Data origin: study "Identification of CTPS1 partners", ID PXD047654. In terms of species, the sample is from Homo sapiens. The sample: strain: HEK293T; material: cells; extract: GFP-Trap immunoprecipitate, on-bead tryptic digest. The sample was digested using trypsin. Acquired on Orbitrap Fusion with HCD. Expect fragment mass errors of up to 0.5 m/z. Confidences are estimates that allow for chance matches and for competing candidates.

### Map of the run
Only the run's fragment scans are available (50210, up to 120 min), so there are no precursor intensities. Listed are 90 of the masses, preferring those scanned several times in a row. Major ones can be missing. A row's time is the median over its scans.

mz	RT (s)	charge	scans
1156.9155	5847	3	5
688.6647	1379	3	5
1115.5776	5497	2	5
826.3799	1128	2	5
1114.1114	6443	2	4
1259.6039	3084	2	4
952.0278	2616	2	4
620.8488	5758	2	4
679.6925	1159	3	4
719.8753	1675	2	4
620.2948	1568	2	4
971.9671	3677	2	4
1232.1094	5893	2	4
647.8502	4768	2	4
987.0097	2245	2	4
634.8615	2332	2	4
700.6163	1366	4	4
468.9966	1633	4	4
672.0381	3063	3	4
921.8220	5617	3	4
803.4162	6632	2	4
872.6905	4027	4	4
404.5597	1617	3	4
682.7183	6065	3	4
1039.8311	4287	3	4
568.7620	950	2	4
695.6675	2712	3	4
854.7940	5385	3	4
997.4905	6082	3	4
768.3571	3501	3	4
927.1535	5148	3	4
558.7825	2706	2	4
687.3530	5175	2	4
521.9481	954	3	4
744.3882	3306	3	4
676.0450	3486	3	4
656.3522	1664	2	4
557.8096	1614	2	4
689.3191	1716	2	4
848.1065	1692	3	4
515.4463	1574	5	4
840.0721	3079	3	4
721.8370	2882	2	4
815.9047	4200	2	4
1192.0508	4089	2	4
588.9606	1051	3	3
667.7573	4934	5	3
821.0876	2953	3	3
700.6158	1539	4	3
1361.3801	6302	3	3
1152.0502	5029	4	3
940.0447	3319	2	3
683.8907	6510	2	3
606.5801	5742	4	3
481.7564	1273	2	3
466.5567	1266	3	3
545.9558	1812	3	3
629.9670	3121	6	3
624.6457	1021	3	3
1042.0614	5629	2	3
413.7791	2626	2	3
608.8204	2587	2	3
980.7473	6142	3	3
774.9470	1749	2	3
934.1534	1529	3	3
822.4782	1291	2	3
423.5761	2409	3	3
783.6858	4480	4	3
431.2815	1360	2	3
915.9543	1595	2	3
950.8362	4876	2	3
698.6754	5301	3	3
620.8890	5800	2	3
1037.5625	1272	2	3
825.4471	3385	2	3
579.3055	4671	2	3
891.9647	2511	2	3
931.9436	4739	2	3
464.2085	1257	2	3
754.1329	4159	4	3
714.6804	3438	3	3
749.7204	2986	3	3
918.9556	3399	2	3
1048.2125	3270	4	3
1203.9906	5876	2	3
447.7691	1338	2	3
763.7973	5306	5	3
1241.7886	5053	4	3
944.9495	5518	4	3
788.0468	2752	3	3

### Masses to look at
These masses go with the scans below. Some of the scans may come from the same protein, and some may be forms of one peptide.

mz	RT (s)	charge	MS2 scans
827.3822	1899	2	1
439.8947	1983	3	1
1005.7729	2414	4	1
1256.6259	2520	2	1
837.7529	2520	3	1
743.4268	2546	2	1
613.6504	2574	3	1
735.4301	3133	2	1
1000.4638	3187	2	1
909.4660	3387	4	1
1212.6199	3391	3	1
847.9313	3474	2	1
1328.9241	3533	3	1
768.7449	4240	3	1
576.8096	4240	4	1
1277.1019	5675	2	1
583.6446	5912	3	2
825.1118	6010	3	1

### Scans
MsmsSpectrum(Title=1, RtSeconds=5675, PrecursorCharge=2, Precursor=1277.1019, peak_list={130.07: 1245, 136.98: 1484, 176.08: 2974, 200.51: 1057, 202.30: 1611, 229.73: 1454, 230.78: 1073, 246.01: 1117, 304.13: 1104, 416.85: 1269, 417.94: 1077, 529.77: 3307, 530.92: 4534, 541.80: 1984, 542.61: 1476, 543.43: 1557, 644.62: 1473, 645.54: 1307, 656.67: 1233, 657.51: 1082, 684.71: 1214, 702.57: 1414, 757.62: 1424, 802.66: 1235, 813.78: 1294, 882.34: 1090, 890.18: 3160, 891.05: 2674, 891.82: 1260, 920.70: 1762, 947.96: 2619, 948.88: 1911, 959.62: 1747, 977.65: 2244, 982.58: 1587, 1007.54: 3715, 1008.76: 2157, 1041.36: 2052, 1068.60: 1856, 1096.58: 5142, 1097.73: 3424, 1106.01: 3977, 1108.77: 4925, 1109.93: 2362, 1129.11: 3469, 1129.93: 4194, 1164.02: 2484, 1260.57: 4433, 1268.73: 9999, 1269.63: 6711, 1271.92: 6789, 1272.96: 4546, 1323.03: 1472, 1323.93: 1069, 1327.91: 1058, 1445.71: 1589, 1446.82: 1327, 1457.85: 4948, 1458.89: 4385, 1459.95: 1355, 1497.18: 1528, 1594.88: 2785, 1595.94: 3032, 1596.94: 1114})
Proposed peptide: DIDEQTQEHWYTSYIDLLQR, confident, 99%
Source protein: GATOR2 complex protein WDR24 (WDR24, Q96S15)
Peak annotations:
644.62	y5
702.57	b6
757.62	y6
920.70	y7
959.62	b8
1007.54	y8
1041.36	y16 2+
1068.60	a9
1096.58	b9
1097.73	b9 isotope
1106.01	y17 2+
1108.77	y9
1109.93	y9 isotope
1271.92	y10
1272.96	y10 isotope
1445.71	b11
1446.82	b11 isotope
1457.85	y11
1458.89	y11 isotope
1594.88	y12
1595.94	y12 isotope

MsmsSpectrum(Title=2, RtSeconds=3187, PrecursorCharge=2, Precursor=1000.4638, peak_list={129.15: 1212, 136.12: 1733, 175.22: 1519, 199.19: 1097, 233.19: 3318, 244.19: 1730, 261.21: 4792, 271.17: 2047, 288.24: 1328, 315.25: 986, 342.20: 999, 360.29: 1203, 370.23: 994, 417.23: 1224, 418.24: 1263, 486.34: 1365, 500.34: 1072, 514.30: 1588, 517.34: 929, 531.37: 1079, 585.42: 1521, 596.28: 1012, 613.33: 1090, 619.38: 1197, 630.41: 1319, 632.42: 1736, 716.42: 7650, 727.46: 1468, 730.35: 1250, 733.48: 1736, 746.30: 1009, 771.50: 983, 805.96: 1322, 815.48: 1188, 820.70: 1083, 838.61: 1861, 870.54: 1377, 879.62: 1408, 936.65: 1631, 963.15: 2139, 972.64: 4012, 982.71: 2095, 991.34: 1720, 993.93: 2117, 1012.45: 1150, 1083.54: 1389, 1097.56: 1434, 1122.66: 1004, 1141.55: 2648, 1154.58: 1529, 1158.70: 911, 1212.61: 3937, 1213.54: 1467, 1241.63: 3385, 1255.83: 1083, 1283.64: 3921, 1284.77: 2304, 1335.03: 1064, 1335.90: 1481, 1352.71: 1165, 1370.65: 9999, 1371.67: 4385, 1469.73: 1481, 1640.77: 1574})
Proposed peptide: IFVGNVSAAC(gsh)TSQELR, probable, 90%
Source protein: RNA-binding protein 14 (RBM14, Q96PK6)
Peak annotations:
175.22	y1
233.19	a2
261.21	b2
271.17	y2-NH3
288.24	y2
342.20	b3-H2O
360.29	b3
417.23	y3 or b4
514.30	b5-NH3
531.37	b5
613.33	b6-NH3
630.41	b6
632.42	y5
716.42	y6-NH3
733.48	y6
771.50	b8-NH3
870.54	y14 2+
991.34	parent-H2O 2+
1141.55	y7
1212.61	y8
1213.54	y8 isotope
1283.64	y9
1284.77	y9 isotope
1370.65	y10
1371.67	y10 isotope
1469.73	y11
1640.77	y13

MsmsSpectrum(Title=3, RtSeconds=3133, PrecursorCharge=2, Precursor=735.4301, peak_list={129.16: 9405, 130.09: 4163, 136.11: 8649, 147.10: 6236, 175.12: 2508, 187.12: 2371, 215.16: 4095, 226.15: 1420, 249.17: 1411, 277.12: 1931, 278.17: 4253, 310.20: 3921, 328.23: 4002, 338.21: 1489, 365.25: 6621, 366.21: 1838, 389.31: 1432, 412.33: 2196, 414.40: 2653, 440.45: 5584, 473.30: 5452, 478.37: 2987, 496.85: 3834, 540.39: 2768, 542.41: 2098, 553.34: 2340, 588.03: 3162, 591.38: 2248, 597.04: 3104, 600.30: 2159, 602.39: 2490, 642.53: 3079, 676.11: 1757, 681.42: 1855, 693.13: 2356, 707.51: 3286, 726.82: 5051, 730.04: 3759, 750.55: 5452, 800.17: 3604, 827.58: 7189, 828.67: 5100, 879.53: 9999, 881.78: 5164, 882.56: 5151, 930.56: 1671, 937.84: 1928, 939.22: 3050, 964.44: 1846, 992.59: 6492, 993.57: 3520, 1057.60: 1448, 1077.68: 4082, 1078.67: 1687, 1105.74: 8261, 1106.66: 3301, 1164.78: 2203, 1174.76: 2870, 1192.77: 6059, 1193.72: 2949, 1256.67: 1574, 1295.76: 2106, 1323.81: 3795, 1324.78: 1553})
Proposed peptide: LAARQPIELLSMK, confident, 99%
Source protein: Pre-mRNA-splicing factor SPF27 (BCAS2, O75934)
Peak annotations:
129.16	y1-H2O
147.10	y1
278.17	y2
365.25	y3
366.21	y3 isotope
412.33	b4
440.45	b8 2+
478.37	y4
496.85	b9 2+
540.39	b5
553.34	b10 2+
591.38	y5
597.04	b11 2+
726.82	parent-H2O 2+
750.55	b7
879.53	b8
930.56	y8
992.59	b9
993.57	b9 isotope
1105.74	b10
1106.66	b10 isotope
1164.78	a11
1174.76	b11-H2O
1192.77	b11
1193.72	b11 isotope
1295.76	a12
1323.81	b12
1324.78	b12 isotope

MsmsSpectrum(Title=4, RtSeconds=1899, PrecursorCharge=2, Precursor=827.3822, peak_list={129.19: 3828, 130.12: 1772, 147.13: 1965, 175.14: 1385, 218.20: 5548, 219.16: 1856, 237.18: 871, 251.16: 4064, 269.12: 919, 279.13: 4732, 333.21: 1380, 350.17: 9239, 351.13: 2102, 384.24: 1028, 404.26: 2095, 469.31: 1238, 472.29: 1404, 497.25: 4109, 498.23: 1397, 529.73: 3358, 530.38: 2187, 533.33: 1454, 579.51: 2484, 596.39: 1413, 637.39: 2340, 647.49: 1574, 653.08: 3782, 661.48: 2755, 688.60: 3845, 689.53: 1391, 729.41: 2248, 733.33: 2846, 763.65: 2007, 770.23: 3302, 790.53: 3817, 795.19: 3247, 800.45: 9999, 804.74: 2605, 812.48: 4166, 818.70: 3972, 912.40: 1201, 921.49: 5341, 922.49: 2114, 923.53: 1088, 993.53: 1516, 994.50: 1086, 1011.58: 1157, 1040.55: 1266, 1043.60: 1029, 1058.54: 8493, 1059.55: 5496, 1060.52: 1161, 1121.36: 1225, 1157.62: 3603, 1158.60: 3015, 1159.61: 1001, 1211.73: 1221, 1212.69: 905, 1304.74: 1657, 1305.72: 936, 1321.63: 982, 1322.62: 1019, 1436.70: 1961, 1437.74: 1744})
Proposed peptide: DYAFVHMEKEADAK, confident, 99%
Source protein: RNA-binding protein 14 (RBM14, Q96PK6)
Peak annotations:
129.19	y1-H2O
147.13	y1
218.20	y2
251.16	a2
279.13	b2
333.21	y3
350.17	b3
351.13	b3 isotope
404.26	y4
469.31	a4
497.25	b4
498.23	b4 isotope
529.73	y9 2+
533.33	y5
579.51	y10 2+
596.39	b5
653.08	y11 2+
661.48	y6
688.60	y12 2+
733.33	b6
770.23	y13 2+
790.53	y7
818.70	parent-H2O 2+
921.49	y8
922.49	y8 isotope
993.53	b8
994.50	b8 isotope
1040.55	y9-H2O
1058.54	y9
1059.55	y9 isotope
1157.62	y10
1158.60	y10 isotope
1304.74	y11
1305.72	y11 isotope
1321.63	b11
1322.62	b11 isotope
1436.70	b12
1437.74	b12 isotope

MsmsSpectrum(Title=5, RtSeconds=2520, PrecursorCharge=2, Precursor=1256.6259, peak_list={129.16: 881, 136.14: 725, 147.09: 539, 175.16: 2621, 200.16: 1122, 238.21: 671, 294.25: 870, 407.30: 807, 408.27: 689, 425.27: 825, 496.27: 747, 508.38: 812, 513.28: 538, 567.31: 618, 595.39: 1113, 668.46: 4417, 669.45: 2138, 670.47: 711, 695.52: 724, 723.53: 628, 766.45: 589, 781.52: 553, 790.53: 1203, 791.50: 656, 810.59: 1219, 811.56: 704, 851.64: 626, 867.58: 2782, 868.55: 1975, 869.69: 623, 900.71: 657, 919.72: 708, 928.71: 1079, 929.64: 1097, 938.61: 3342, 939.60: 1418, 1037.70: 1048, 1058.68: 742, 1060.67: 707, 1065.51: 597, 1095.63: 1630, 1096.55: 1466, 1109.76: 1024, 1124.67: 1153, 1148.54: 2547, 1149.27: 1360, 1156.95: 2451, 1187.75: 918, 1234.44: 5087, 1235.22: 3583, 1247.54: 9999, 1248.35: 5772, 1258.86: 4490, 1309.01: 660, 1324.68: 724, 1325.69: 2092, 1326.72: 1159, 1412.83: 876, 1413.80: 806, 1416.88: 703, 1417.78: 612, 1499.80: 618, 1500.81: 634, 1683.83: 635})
Proposed peptide: AQPSASLGVGYRTQPMTAQAASYR with an M+1 precursor, confident, 99%
Source protein: RNA-binding protein 14 (RBM14, Q96PK6)
Peak annotations:
136.14	Imm-Y
175.16	y1
200.16	b2
407.30	y3-H2O
425.27	y3
496.27	y4
567.31	y5
766.45	y7
851.64	b10-NH3
867.58	y8
868.55	b10
869.69	b10 isotope
900.71	y16 2+
1095.63	y10
1156.95	y22 2+
1187.75	b12
1247.54	parent-H2O 2+
1324.68	y12
1416.88	b14
1417.78	b14 isotope
1683.83	y15-NH3

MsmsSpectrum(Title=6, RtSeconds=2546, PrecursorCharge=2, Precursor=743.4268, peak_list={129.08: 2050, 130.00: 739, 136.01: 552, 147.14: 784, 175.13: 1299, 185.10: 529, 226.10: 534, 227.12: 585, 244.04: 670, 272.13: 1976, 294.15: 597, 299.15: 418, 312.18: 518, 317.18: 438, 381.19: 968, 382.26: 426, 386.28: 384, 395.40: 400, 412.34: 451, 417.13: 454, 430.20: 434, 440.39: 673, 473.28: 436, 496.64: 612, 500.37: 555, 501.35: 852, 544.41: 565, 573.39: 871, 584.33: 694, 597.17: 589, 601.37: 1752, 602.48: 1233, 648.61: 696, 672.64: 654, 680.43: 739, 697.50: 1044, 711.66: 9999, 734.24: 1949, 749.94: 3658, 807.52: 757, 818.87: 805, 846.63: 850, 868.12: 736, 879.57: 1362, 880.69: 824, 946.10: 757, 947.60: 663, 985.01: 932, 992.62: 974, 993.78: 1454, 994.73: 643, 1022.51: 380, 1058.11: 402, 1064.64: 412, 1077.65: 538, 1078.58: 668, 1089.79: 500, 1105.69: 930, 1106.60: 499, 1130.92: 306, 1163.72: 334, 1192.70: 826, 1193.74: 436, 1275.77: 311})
Against scan 3, this peptide measures about 15.99 Da heavier. Shared peaks include scan 3's b4, b8, b9, b10, b11 and y1. Shifted by that mass: scan 3's y2 to 294.15, y3 to 381.19.
Proposed peptide: LAARQPIELLSM(ox)K, confident, 99%
Source protein: Pre-mRNA-splicing factor SPF27 (BCAS2, O75934)
Peak annotations:
129.08	y1-H2O
147.14	y1
185.10	b2
294.15	y2
381.19	y3
395.40	b4-NH3
412.34	b4
734.24	parent-H2O 2+
879.57	b8
880.69	b8 isotope
992.62	b9
1077.65	a10
1105.69	b10
1106.60	b10 isotope
1192.70	b11
1193.74	b11 isotope

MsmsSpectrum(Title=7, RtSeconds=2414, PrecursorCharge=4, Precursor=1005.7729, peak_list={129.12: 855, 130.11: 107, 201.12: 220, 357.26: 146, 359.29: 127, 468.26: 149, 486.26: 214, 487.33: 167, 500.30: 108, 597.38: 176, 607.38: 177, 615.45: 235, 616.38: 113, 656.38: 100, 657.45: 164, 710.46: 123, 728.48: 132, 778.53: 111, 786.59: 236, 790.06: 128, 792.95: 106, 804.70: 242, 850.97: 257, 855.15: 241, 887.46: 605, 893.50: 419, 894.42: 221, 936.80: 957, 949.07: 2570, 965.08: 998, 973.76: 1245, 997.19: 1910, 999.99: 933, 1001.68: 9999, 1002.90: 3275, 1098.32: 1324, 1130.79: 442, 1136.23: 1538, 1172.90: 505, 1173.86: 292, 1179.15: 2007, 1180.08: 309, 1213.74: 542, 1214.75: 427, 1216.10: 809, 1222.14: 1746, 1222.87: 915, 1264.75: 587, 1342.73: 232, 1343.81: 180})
Proposed peptide: VTTALGGSVLTGRTMHCHLDAPANAISVCRDAAQVVVAGR with an M+2 precursor, probable, 90%
Source protein: GATOR2 complex protein WDR24 (WDR24, Q96S15)
Peak annotations:
201.12	b2
486.26	b5
786.59	b9
949.07	y19 2+
1213.74	b13
1214.75	b13 isotope
1216.10	y36 3+

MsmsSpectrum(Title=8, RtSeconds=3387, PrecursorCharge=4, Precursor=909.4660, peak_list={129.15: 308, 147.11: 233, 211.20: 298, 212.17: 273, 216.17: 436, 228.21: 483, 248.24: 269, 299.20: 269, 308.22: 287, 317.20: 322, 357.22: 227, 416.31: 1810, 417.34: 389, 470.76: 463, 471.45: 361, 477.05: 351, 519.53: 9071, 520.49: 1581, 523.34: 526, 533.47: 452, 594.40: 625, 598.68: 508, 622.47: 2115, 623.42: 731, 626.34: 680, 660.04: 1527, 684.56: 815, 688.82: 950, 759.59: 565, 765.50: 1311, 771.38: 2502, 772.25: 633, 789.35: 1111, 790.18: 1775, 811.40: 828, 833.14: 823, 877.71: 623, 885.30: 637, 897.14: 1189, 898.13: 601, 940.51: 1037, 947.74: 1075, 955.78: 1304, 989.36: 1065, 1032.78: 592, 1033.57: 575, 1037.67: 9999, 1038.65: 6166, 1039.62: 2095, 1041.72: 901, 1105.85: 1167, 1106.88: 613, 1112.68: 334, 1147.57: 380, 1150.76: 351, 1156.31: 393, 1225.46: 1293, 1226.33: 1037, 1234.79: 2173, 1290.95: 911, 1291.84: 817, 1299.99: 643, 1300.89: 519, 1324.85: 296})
Proposed peptide: VQEGKDSAHLMNGPISQTTSQTSSIPPLSQVPATK, confident, 99%
Source protein: La-related protein 4B (LARP4B, Q92615)
Peak annotations:
129.15	y1-H2O
147.11	y1
211.20	b2-NH3
228.21	b2
248.24	y2
357.22	b3
416.31	y4
417.34	y4 isotope
477.05	b9 2+
519.53	y10 2+
533.47	b10 2+
684.56	b13 2+
771.38	b22 3+
789.35	b15 2+
833.14	b16 2+
897.14	b17 2+
940.51	y9
947.74	b18 2+
1037.67	y10
1038.65	y10 isotope
1041.72	b20 2+
1105.85	b21 2+
1150.76	y11
1156.31	b22 2+
1290.95	b25-H2O 2+
1299.99	b25 2+
1324.85	y13

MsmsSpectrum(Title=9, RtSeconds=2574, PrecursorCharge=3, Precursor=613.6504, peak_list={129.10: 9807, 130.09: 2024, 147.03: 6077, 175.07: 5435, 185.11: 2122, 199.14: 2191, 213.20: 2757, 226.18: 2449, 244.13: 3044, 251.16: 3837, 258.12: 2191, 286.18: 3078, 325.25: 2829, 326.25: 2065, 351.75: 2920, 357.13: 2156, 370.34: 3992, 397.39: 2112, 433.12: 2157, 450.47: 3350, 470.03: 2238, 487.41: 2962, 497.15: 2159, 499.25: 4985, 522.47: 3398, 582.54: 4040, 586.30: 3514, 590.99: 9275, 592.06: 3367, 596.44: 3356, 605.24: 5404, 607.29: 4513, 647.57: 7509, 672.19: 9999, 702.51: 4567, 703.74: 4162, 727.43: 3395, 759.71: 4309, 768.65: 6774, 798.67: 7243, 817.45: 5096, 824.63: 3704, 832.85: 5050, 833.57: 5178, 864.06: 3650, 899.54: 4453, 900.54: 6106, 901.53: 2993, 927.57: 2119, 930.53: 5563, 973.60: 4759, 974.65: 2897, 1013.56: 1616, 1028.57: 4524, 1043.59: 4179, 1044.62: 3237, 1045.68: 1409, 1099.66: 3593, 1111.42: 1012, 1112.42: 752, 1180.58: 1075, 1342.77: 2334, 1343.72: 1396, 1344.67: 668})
Proposed peptide: SSEEILHLLDNGNKNR, confident, 99%
Source protein: Kinesin-like protein KIF18A (KIF18A, Q8NI77)
Peak annotations:
147.03	a2
175.07	b2 or y1
286.18	b3-H2O
351.75	y6 2+
433.12	b4
470.03	y12 3+
522.47	y9 2+
590.99	y10 2+
647.57	y11 2+
702.51	y6
768.65	y13 2+
817.45	y7
832.85	y14 2+ or b15 2+
930.53	y8
1043.59	y9
1044.62	y9 isotope
1180.58	y10

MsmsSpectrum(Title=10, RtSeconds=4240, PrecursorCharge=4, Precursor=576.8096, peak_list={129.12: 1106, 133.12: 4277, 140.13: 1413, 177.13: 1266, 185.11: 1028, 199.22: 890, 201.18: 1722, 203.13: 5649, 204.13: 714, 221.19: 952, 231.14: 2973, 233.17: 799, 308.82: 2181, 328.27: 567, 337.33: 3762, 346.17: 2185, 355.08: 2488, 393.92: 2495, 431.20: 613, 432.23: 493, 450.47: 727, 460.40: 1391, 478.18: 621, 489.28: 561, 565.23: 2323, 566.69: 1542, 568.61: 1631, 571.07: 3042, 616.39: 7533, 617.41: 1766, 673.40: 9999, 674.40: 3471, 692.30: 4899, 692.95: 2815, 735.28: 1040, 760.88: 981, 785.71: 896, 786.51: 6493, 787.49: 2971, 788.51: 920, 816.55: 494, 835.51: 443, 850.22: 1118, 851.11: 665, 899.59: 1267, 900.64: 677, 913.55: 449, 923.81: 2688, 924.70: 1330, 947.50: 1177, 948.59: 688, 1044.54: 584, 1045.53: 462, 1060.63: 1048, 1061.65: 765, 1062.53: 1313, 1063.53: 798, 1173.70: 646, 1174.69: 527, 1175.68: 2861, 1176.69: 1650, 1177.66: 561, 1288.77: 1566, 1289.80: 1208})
Proposed peptide: TEDLFENRLSSLIIGPSKER, confident, 99%
Source protein: La-related protein 4B (LARP4B, Q92615)
Peak annotations:
203.13	a2
231.14	b2
308.82	y5 2+
337.33	y6 2+
346.17	b3
393.92	y7 2+
431.20	a4
450.47	y8 2+
616.39	y5
617.41	y5 isotope
673.40	y6
674.40	y6 isotope
692.30	y18 3+
735.28	b6 or y19 3+
785.71	y14 2+
786.51	y7
787.49	y7 isotope
816.55	b14 2+
850.22	y15 2+
899.59	y8
900.64	y8 isotope
923.81	y16 2+

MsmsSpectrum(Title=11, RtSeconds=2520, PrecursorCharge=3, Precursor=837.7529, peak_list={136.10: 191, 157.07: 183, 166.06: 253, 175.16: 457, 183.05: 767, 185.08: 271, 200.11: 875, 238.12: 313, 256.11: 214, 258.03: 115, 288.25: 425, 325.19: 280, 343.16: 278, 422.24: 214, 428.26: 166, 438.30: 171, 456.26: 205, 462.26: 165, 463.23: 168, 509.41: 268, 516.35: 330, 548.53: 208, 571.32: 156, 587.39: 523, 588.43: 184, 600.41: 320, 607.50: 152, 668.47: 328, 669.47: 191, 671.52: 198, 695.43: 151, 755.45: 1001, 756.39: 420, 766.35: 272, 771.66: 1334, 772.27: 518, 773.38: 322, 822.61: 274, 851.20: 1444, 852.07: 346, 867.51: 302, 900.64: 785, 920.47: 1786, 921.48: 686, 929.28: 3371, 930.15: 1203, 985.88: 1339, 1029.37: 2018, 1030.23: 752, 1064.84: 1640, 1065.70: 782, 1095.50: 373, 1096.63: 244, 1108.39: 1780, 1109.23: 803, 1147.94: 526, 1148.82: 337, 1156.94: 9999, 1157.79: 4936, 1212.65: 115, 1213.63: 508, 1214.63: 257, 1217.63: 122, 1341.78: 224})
Proposed peptide: AQPSASLGVGYRTQPMTAQAASYR, confident, 99%
Source protein: RNA-binding protein 14 (RBM14, Q96PK6)
Peak annotations:
136.10	Imm-Y
175.16	y1
183.05	b2-NH3
200.11	b2
766.35	y7
771.66	y22 3+
822.61	y14 2+
851.20	y15 2+
867.51	y8
929.28	y17 2+
985.88	y18 2+
1029.37	y19 2+
1064.84	y20 2+
1095.50	y10
1096.63	y10 isotope
1108.39	y21 2+
1156.94	y22 2+

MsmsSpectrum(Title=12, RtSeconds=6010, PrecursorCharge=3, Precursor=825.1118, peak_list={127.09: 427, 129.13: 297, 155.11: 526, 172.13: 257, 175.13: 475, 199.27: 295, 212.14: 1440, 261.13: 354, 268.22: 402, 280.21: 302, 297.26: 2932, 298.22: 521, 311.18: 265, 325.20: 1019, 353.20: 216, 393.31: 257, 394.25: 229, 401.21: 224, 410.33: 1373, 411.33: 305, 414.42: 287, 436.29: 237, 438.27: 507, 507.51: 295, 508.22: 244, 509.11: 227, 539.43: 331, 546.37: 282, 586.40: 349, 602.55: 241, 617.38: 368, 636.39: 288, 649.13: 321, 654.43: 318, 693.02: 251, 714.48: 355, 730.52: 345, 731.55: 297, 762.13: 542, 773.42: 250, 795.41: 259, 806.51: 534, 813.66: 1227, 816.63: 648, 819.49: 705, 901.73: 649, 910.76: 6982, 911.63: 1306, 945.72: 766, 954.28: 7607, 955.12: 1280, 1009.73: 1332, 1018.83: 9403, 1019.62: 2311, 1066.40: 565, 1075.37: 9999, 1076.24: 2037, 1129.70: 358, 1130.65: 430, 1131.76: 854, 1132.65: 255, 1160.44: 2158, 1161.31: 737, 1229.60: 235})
Proposed peptide: GPGLLESPSIFNFTADRLINGVR, confident, 99%
Source protein: La-related protein 4B (LARP4B, Q92615)
Peak annotations:
127.09	a2
155.11	b2
175.13	y1
212.14	b3
297.26	a4
325.20	b4
410.33	a5
438.27	b5
762.13	y13 2+
910.76	y16 2+
954.28	y17 2+
1009.73	y18-H2O 2+
1018.83	y18 2+
1075.37	y19 2+
1131.76	y20 2+
1160.44	y21 2+

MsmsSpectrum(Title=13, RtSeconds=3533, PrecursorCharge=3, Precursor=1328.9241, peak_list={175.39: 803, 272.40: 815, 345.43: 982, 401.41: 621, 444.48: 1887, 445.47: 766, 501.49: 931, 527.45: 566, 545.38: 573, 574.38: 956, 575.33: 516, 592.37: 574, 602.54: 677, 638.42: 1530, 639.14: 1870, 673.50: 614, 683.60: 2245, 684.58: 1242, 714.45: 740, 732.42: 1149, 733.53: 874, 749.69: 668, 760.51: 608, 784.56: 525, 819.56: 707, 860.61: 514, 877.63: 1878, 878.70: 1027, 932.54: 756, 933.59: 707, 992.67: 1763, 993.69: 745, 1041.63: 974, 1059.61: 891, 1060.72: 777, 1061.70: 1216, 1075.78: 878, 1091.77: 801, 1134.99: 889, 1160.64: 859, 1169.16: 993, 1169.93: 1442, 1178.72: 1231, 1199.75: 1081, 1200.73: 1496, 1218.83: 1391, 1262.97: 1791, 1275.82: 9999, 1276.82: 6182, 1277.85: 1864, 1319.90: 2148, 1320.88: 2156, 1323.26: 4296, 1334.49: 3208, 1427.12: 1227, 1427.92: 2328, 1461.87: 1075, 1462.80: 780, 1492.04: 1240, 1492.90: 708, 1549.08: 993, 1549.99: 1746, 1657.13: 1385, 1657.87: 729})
Proposed peptide: GDVEGSQSQDEGEGSGESERGSGSQSSVPSVDQFTGVGIR, confident, 99%
Source protein: Structural maintenance of chromosomes protein 3 (SMC3, Q9UQE7)
Peak annotations:
175.39	y1
345.43	y3
401.41	b4
444.48	y4
445.47	y4 isotope
501.49	y5
527.45	b6-H2O
545.38	b6
602.54	y6
638.42	y12 2+
673.50	b7
749.69	y7
760.51	b8
860.61	y8-NH3
877.63	y8
878.70	y8 isotope
992.67	y9
993.69	y9 isotope
1091.77	y10
1169.16	y23 2+
1178.72	y11
1275.82	y12
1276.82	y12 isotope
1323.26	parent-H2O 3+
1334.49	y27 2+
1427.12	y29 2+
1461.87	y14
1492.04	y30 2+
1549.08	y15 or y31 2+
1657.13	y33 2+

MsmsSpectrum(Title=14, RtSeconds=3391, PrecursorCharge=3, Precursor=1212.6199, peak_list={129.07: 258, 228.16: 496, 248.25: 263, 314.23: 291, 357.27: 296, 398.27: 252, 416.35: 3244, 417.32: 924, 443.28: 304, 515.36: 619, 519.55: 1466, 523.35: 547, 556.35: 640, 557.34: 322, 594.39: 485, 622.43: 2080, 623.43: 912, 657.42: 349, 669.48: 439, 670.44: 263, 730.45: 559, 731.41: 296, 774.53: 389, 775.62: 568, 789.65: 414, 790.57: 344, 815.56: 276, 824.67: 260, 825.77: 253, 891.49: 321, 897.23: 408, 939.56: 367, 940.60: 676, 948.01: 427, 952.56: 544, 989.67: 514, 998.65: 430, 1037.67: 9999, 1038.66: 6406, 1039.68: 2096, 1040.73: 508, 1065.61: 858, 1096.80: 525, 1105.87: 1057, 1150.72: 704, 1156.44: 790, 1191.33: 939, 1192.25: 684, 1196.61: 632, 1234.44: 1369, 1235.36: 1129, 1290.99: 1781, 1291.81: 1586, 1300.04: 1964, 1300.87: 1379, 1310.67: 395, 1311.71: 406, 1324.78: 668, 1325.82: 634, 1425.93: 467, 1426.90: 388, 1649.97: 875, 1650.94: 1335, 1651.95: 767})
Proposed peptide: VQEGKDSAHLMN(deam)GPISQTTSQTSSIPPLSQVPATK, possible, 45%; or VQEGKDSAHLMNGPISQTTSQTSSIPPLSQVPATK with an M+1 precursor, possible, 40%; or none of these, unlikely, 15%
Source protein: La-related protein 4B (LARP4B, Q92615)
Peak annotations for the leading candidate:
129.07	y1-H2O
228.16	b2
248.25	y2
357.27	b3
398.27	y4-H2O
416.35	y4
417.32	y4 isotope
515.36	y5
519.55	y10 2+
657.42	b6
730.45	y7
731.41	y7 isotope
815.56	b8
940.60	y9
948.01	b18 2+
952.56	b9
989.67	b19-H2O 2+
1037.67	y10
1038.66	y10 isotope
1065.61	b10
1105.87	b21 2+
1150.72	y11
1191.33	b23-H2O 2+
1196.61	b11
1300.04	b25 2+
1311.71	b12
1324.78	y13
1325.82	y13 isotope
1425.93	y14
1426.90	y14 isotope

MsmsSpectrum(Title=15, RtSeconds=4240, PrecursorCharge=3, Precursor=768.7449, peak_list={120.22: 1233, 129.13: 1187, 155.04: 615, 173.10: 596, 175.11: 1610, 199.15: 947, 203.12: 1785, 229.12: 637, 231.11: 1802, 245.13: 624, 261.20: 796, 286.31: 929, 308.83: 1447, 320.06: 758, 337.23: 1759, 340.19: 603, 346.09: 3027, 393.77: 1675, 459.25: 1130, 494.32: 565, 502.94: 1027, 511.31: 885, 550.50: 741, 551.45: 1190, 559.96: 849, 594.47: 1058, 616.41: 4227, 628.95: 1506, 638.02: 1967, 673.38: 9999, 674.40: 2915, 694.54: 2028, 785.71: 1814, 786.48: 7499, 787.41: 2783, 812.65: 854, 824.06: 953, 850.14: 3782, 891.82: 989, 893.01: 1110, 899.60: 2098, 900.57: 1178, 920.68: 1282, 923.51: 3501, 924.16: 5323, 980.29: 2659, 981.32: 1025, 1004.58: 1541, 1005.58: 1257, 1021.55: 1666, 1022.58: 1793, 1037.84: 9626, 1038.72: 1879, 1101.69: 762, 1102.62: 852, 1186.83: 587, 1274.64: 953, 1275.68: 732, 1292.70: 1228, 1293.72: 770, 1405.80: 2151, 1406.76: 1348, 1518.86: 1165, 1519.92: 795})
Same neutral mass as scan 10, at another charge and at about the same time. Recurring here: that scan's y6, y6 2+, y7, y7 2+, y8, y14 2+, y15 2+ and y16 2+.
Proposed peptide: TEDLFENRLSSLIIGPSKER, confident, 99%
Source protein: La-related protein 4B (LARP4B, Q92615)
Peak annotations:
120.22	Imm-F
175.11	y1
203.12	a2
231.11	b2
308.83	y5 2+
337.23	y6 2+
346.09	b3
393.77	y7 2+
459.25	b4
550.50	y10 2+
559.96	b9 2+
616.41	y5
638.02	b11-H2O 2+
673.38	y6
674.40	y6 isotope
694.54	b12-H2O 2+
785.71	y14 2+
786.48	y7
787.41	y7 isotope
850.14	y15 2+
899.60	y8
900.57	y8 isotope
923.51	y16 2+
980.29	y17 2+
1037.84	y18 2+
1101.69	b9-NH3
1186.83	y11
1274.64	b11-H2O
1275.68	b11-H2O isotope
1292.70	b11
1293.72	b11 isotope
1405.80	b12
1406.76	b12 isotope
1518.86	b13
1519.92	b13 isotope

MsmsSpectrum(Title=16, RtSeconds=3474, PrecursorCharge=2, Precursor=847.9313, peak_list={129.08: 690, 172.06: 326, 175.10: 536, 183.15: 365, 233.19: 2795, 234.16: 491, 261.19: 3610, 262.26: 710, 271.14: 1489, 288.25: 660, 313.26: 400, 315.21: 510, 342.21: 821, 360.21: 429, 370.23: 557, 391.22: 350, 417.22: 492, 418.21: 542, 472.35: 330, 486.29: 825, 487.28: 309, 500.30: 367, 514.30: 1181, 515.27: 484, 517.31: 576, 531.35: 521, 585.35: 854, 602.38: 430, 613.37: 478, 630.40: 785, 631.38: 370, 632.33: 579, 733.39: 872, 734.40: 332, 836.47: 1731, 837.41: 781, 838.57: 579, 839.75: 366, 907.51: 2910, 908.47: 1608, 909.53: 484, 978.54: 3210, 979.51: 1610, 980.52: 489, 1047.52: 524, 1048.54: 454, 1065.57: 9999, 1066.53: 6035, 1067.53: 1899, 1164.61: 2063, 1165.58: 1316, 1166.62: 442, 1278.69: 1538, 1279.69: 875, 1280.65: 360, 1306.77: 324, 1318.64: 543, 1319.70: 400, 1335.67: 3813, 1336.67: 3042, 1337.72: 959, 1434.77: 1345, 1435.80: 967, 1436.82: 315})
Compared with scan 2, the neutral mass is about 305.07 Da lighter. Shared peaks include scan 2's b2, b3, b5, b6, y1, y2, y5 and y6. Moved by the same mass: scan 2's y7 to 836.47, y8 to 907.51, y9 to 978.54, y10 to 1065.57, y11 to 1164.61.
Proposed peptide: IFVGNVSAACTSQELR, confident, 99%
Source protein: RNA-binding protein 14 (RBM14, Q96PK6)
Peak annotations:
175.10	y1
233.19	a2
261.19	b2
288.25	y2
342.21	b3-H2O
360.21	b3
514.30	b5-NH3
515.27	b5-NH3 isotope
531.35	b5
602.38	a6
613.37	b6-NH3
630.40	b6
631.38	b6 isotope
632.33	y5
733.39	y6
734.40	y6 isotope
836.47	y7
837.41	y7 isotope
907.51	y8
908.47	y8 isotope
978.54	y9
979.51	y9 isotope
1047.52	y10-H2O
1065.57	y10
1066.53	y10 isotope
1164.61	y11
1165.58	y11 isotope
1278.69	y12 or b13
1318.64	y13-NH3
1319.70	y13-NH3 isotope
1335.67	y13
1336.67	y13 isotope
1434.77	y14
1435.80	y14 isotope

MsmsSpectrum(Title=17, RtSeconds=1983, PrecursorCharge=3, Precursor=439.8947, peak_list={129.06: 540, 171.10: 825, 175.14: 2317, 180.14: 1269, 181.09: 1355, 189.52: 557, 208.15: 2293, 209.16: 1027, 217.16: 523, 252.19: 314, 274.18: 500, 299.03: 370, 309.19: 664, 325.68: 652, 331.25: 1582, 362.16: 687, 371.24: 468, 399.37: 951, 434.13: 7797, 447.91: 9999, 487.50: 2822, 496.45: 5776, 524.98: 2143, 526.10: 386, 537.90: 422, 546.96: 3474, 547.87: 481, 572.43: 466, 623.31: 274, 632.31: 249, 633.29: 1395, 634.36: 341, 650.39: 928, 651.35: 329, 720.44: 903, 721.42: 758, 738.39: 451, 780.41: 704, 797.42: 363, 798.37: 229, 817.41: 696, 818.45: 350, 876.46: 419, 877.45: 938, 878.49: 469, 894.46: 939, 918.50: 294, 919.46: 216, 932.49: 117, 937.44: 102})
Proposed peptide: QPTPPFFGRDR, confident, 99%
Source protein: RNA-binding protein 14 (RBM14, Q96PK6)
Peak annotations:
175.14	y1
208.15	b2-H2O
309.19	b3-H2O
331.25	y8 3+
399.37	y6 2+ or b7-H2O 2+
434.13	parent-H2O 3+
447.91	y7 2+
487.50	y8-H2O 2+
496.45	y8 2+
546.96	y9 2+
572.43	b10 2+
632.31	y5-H2O
633.29	y5-NH3
634.36	y5-NH3 isotope
650.39	y5
780.41	y6-NH3
876.46	y7-H2O
877.45	y7-NH3
878.49	y7-NH3 isotope
894.46	y7

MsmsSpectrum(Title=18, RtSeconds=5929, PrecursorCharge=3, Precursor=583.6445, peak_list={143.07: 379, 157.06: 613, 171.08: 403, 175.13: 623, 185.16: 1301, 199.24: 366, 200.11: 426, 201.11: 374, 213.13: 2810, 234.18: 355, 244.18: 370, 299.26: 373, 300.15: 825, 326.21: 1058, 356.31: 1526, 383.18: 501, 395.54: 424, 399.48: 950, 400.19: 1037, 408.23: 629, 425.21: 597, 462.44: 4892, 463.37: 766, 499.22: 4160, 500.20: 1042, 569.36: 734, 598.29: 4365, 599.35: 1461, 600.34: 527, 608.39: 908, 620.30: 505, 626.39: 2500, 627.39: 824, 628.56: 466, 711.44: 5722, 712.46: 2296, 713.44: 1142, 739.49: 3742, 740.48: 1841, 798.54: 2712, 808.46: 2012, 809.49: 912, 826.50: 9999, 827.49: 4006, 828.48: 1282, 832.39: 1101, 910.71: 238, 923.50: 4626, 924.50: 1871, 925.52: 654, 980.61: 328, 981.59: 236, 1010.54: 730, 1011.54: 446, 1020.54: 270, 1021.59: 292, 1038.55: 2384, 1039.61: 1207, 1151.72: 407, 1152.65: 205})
Proposed peptide: VVLTGIGADEQLAGYSR, probable, 85%; or none of these, unlikely, 15%
Source protein: Asparagine synthetase domain-containing protein 1 (ASNSD1, Q9NWL6)
Peak annotations:
171.08	a2
175.13	y1
199.24	b2
213.13	y3 2+
244.18	y2-H2O
356.31	b8 2+
408.23	y3-NH3
425.21	y3
462.44	y8 2+
711.44	b8
712.46	b8 isotope
808.46	b9-H2O
809.49	b9-H2O isotope
826.50	b9
827.49	b9 isotope
923.50	y8
924.50	y8 isotope
1020.54	y9-H2O
1021.59	y9-NH3
1038.55	y9
1039.61	y9 isotope

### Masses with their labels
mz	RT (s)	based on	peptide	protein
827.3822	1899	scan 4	DYAFVHMEKEADAK	RBM14
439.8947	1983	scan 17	QPTPPFFGRDR	RBM14
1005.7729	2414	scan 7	VTTALGGSVLTGRTMHCHLDAPANAISVCRDAAQVVVAGR with an M+2 precursor	WDR24
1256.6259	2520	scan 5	AQPSASLGVGYRTQPMTAQAASYR with an M+1 precursor	RBM14
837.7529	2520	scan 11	AQPSASLGVGYRTQPMTAQAASYR	RBM14
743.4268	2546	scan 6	LAARQPIELLSM(ox)K	BCAS2
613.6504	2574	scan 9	SSEEILHLLDNGNKNR	KIF18A
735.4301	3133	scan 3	LAARQPIELLSMK	BCAS2
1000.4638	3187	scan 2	IFVGNVSAAC(gsh)TSQELR	RBM14
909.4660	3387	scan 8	VQEGKDSAHLMNGPISQTTSQTSSIPPLSQVPATK	LARP4B
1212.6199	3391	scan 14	VQEGKDSAHLMN(deam)GPISQTTSQTSSIPPLSQVPATK (uncertain)	LARP4B
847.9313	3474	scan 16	IFVGNVSAACTSQELR	RBM14
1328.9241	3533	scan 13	GDVEGSQSQDEGEGSGESERGSGSQSSVPSVDQFTGVGIR	SMC3
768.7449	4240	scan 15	TEDLFENRLSSLIIGPSKER	LARP4B
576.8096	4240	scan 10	TEDLFENRLSSLIIGPSKER	LARP4B
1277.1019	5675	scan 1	DIDEQTQEHWYTSYIDLLQR	WDR24
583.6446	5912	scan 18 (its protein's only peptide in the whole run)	VVLTGIGADEQLAGYSR	ASNSD1 (rests on one peptide)
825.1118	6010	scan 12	GPGLLESPSIFNFTADRLINGVR	LARP4B

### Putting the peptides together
- Scans 1 and 7: 2 peptides of GATOR2 complex protein WDR24 (WDR24, Q96S15). These scans cover residues 7-46 and 667-686 of its 790 residues.
- Scans 2, 4, 5, 11, 16 and 17: 4 peptides of RNA-binding protein 14 (RBM14, Q96PK6). These scans cover residues 81-96, 113-126, 204-214 and 251-274 of its 669 residues.
- Scans 8, 10, 12, 14 and 15: 3 peptides of La-related protein 4B (LARP4B, Q92615). These scans cover residues 18-52, 428-450 and 546-565 of its 738 residues.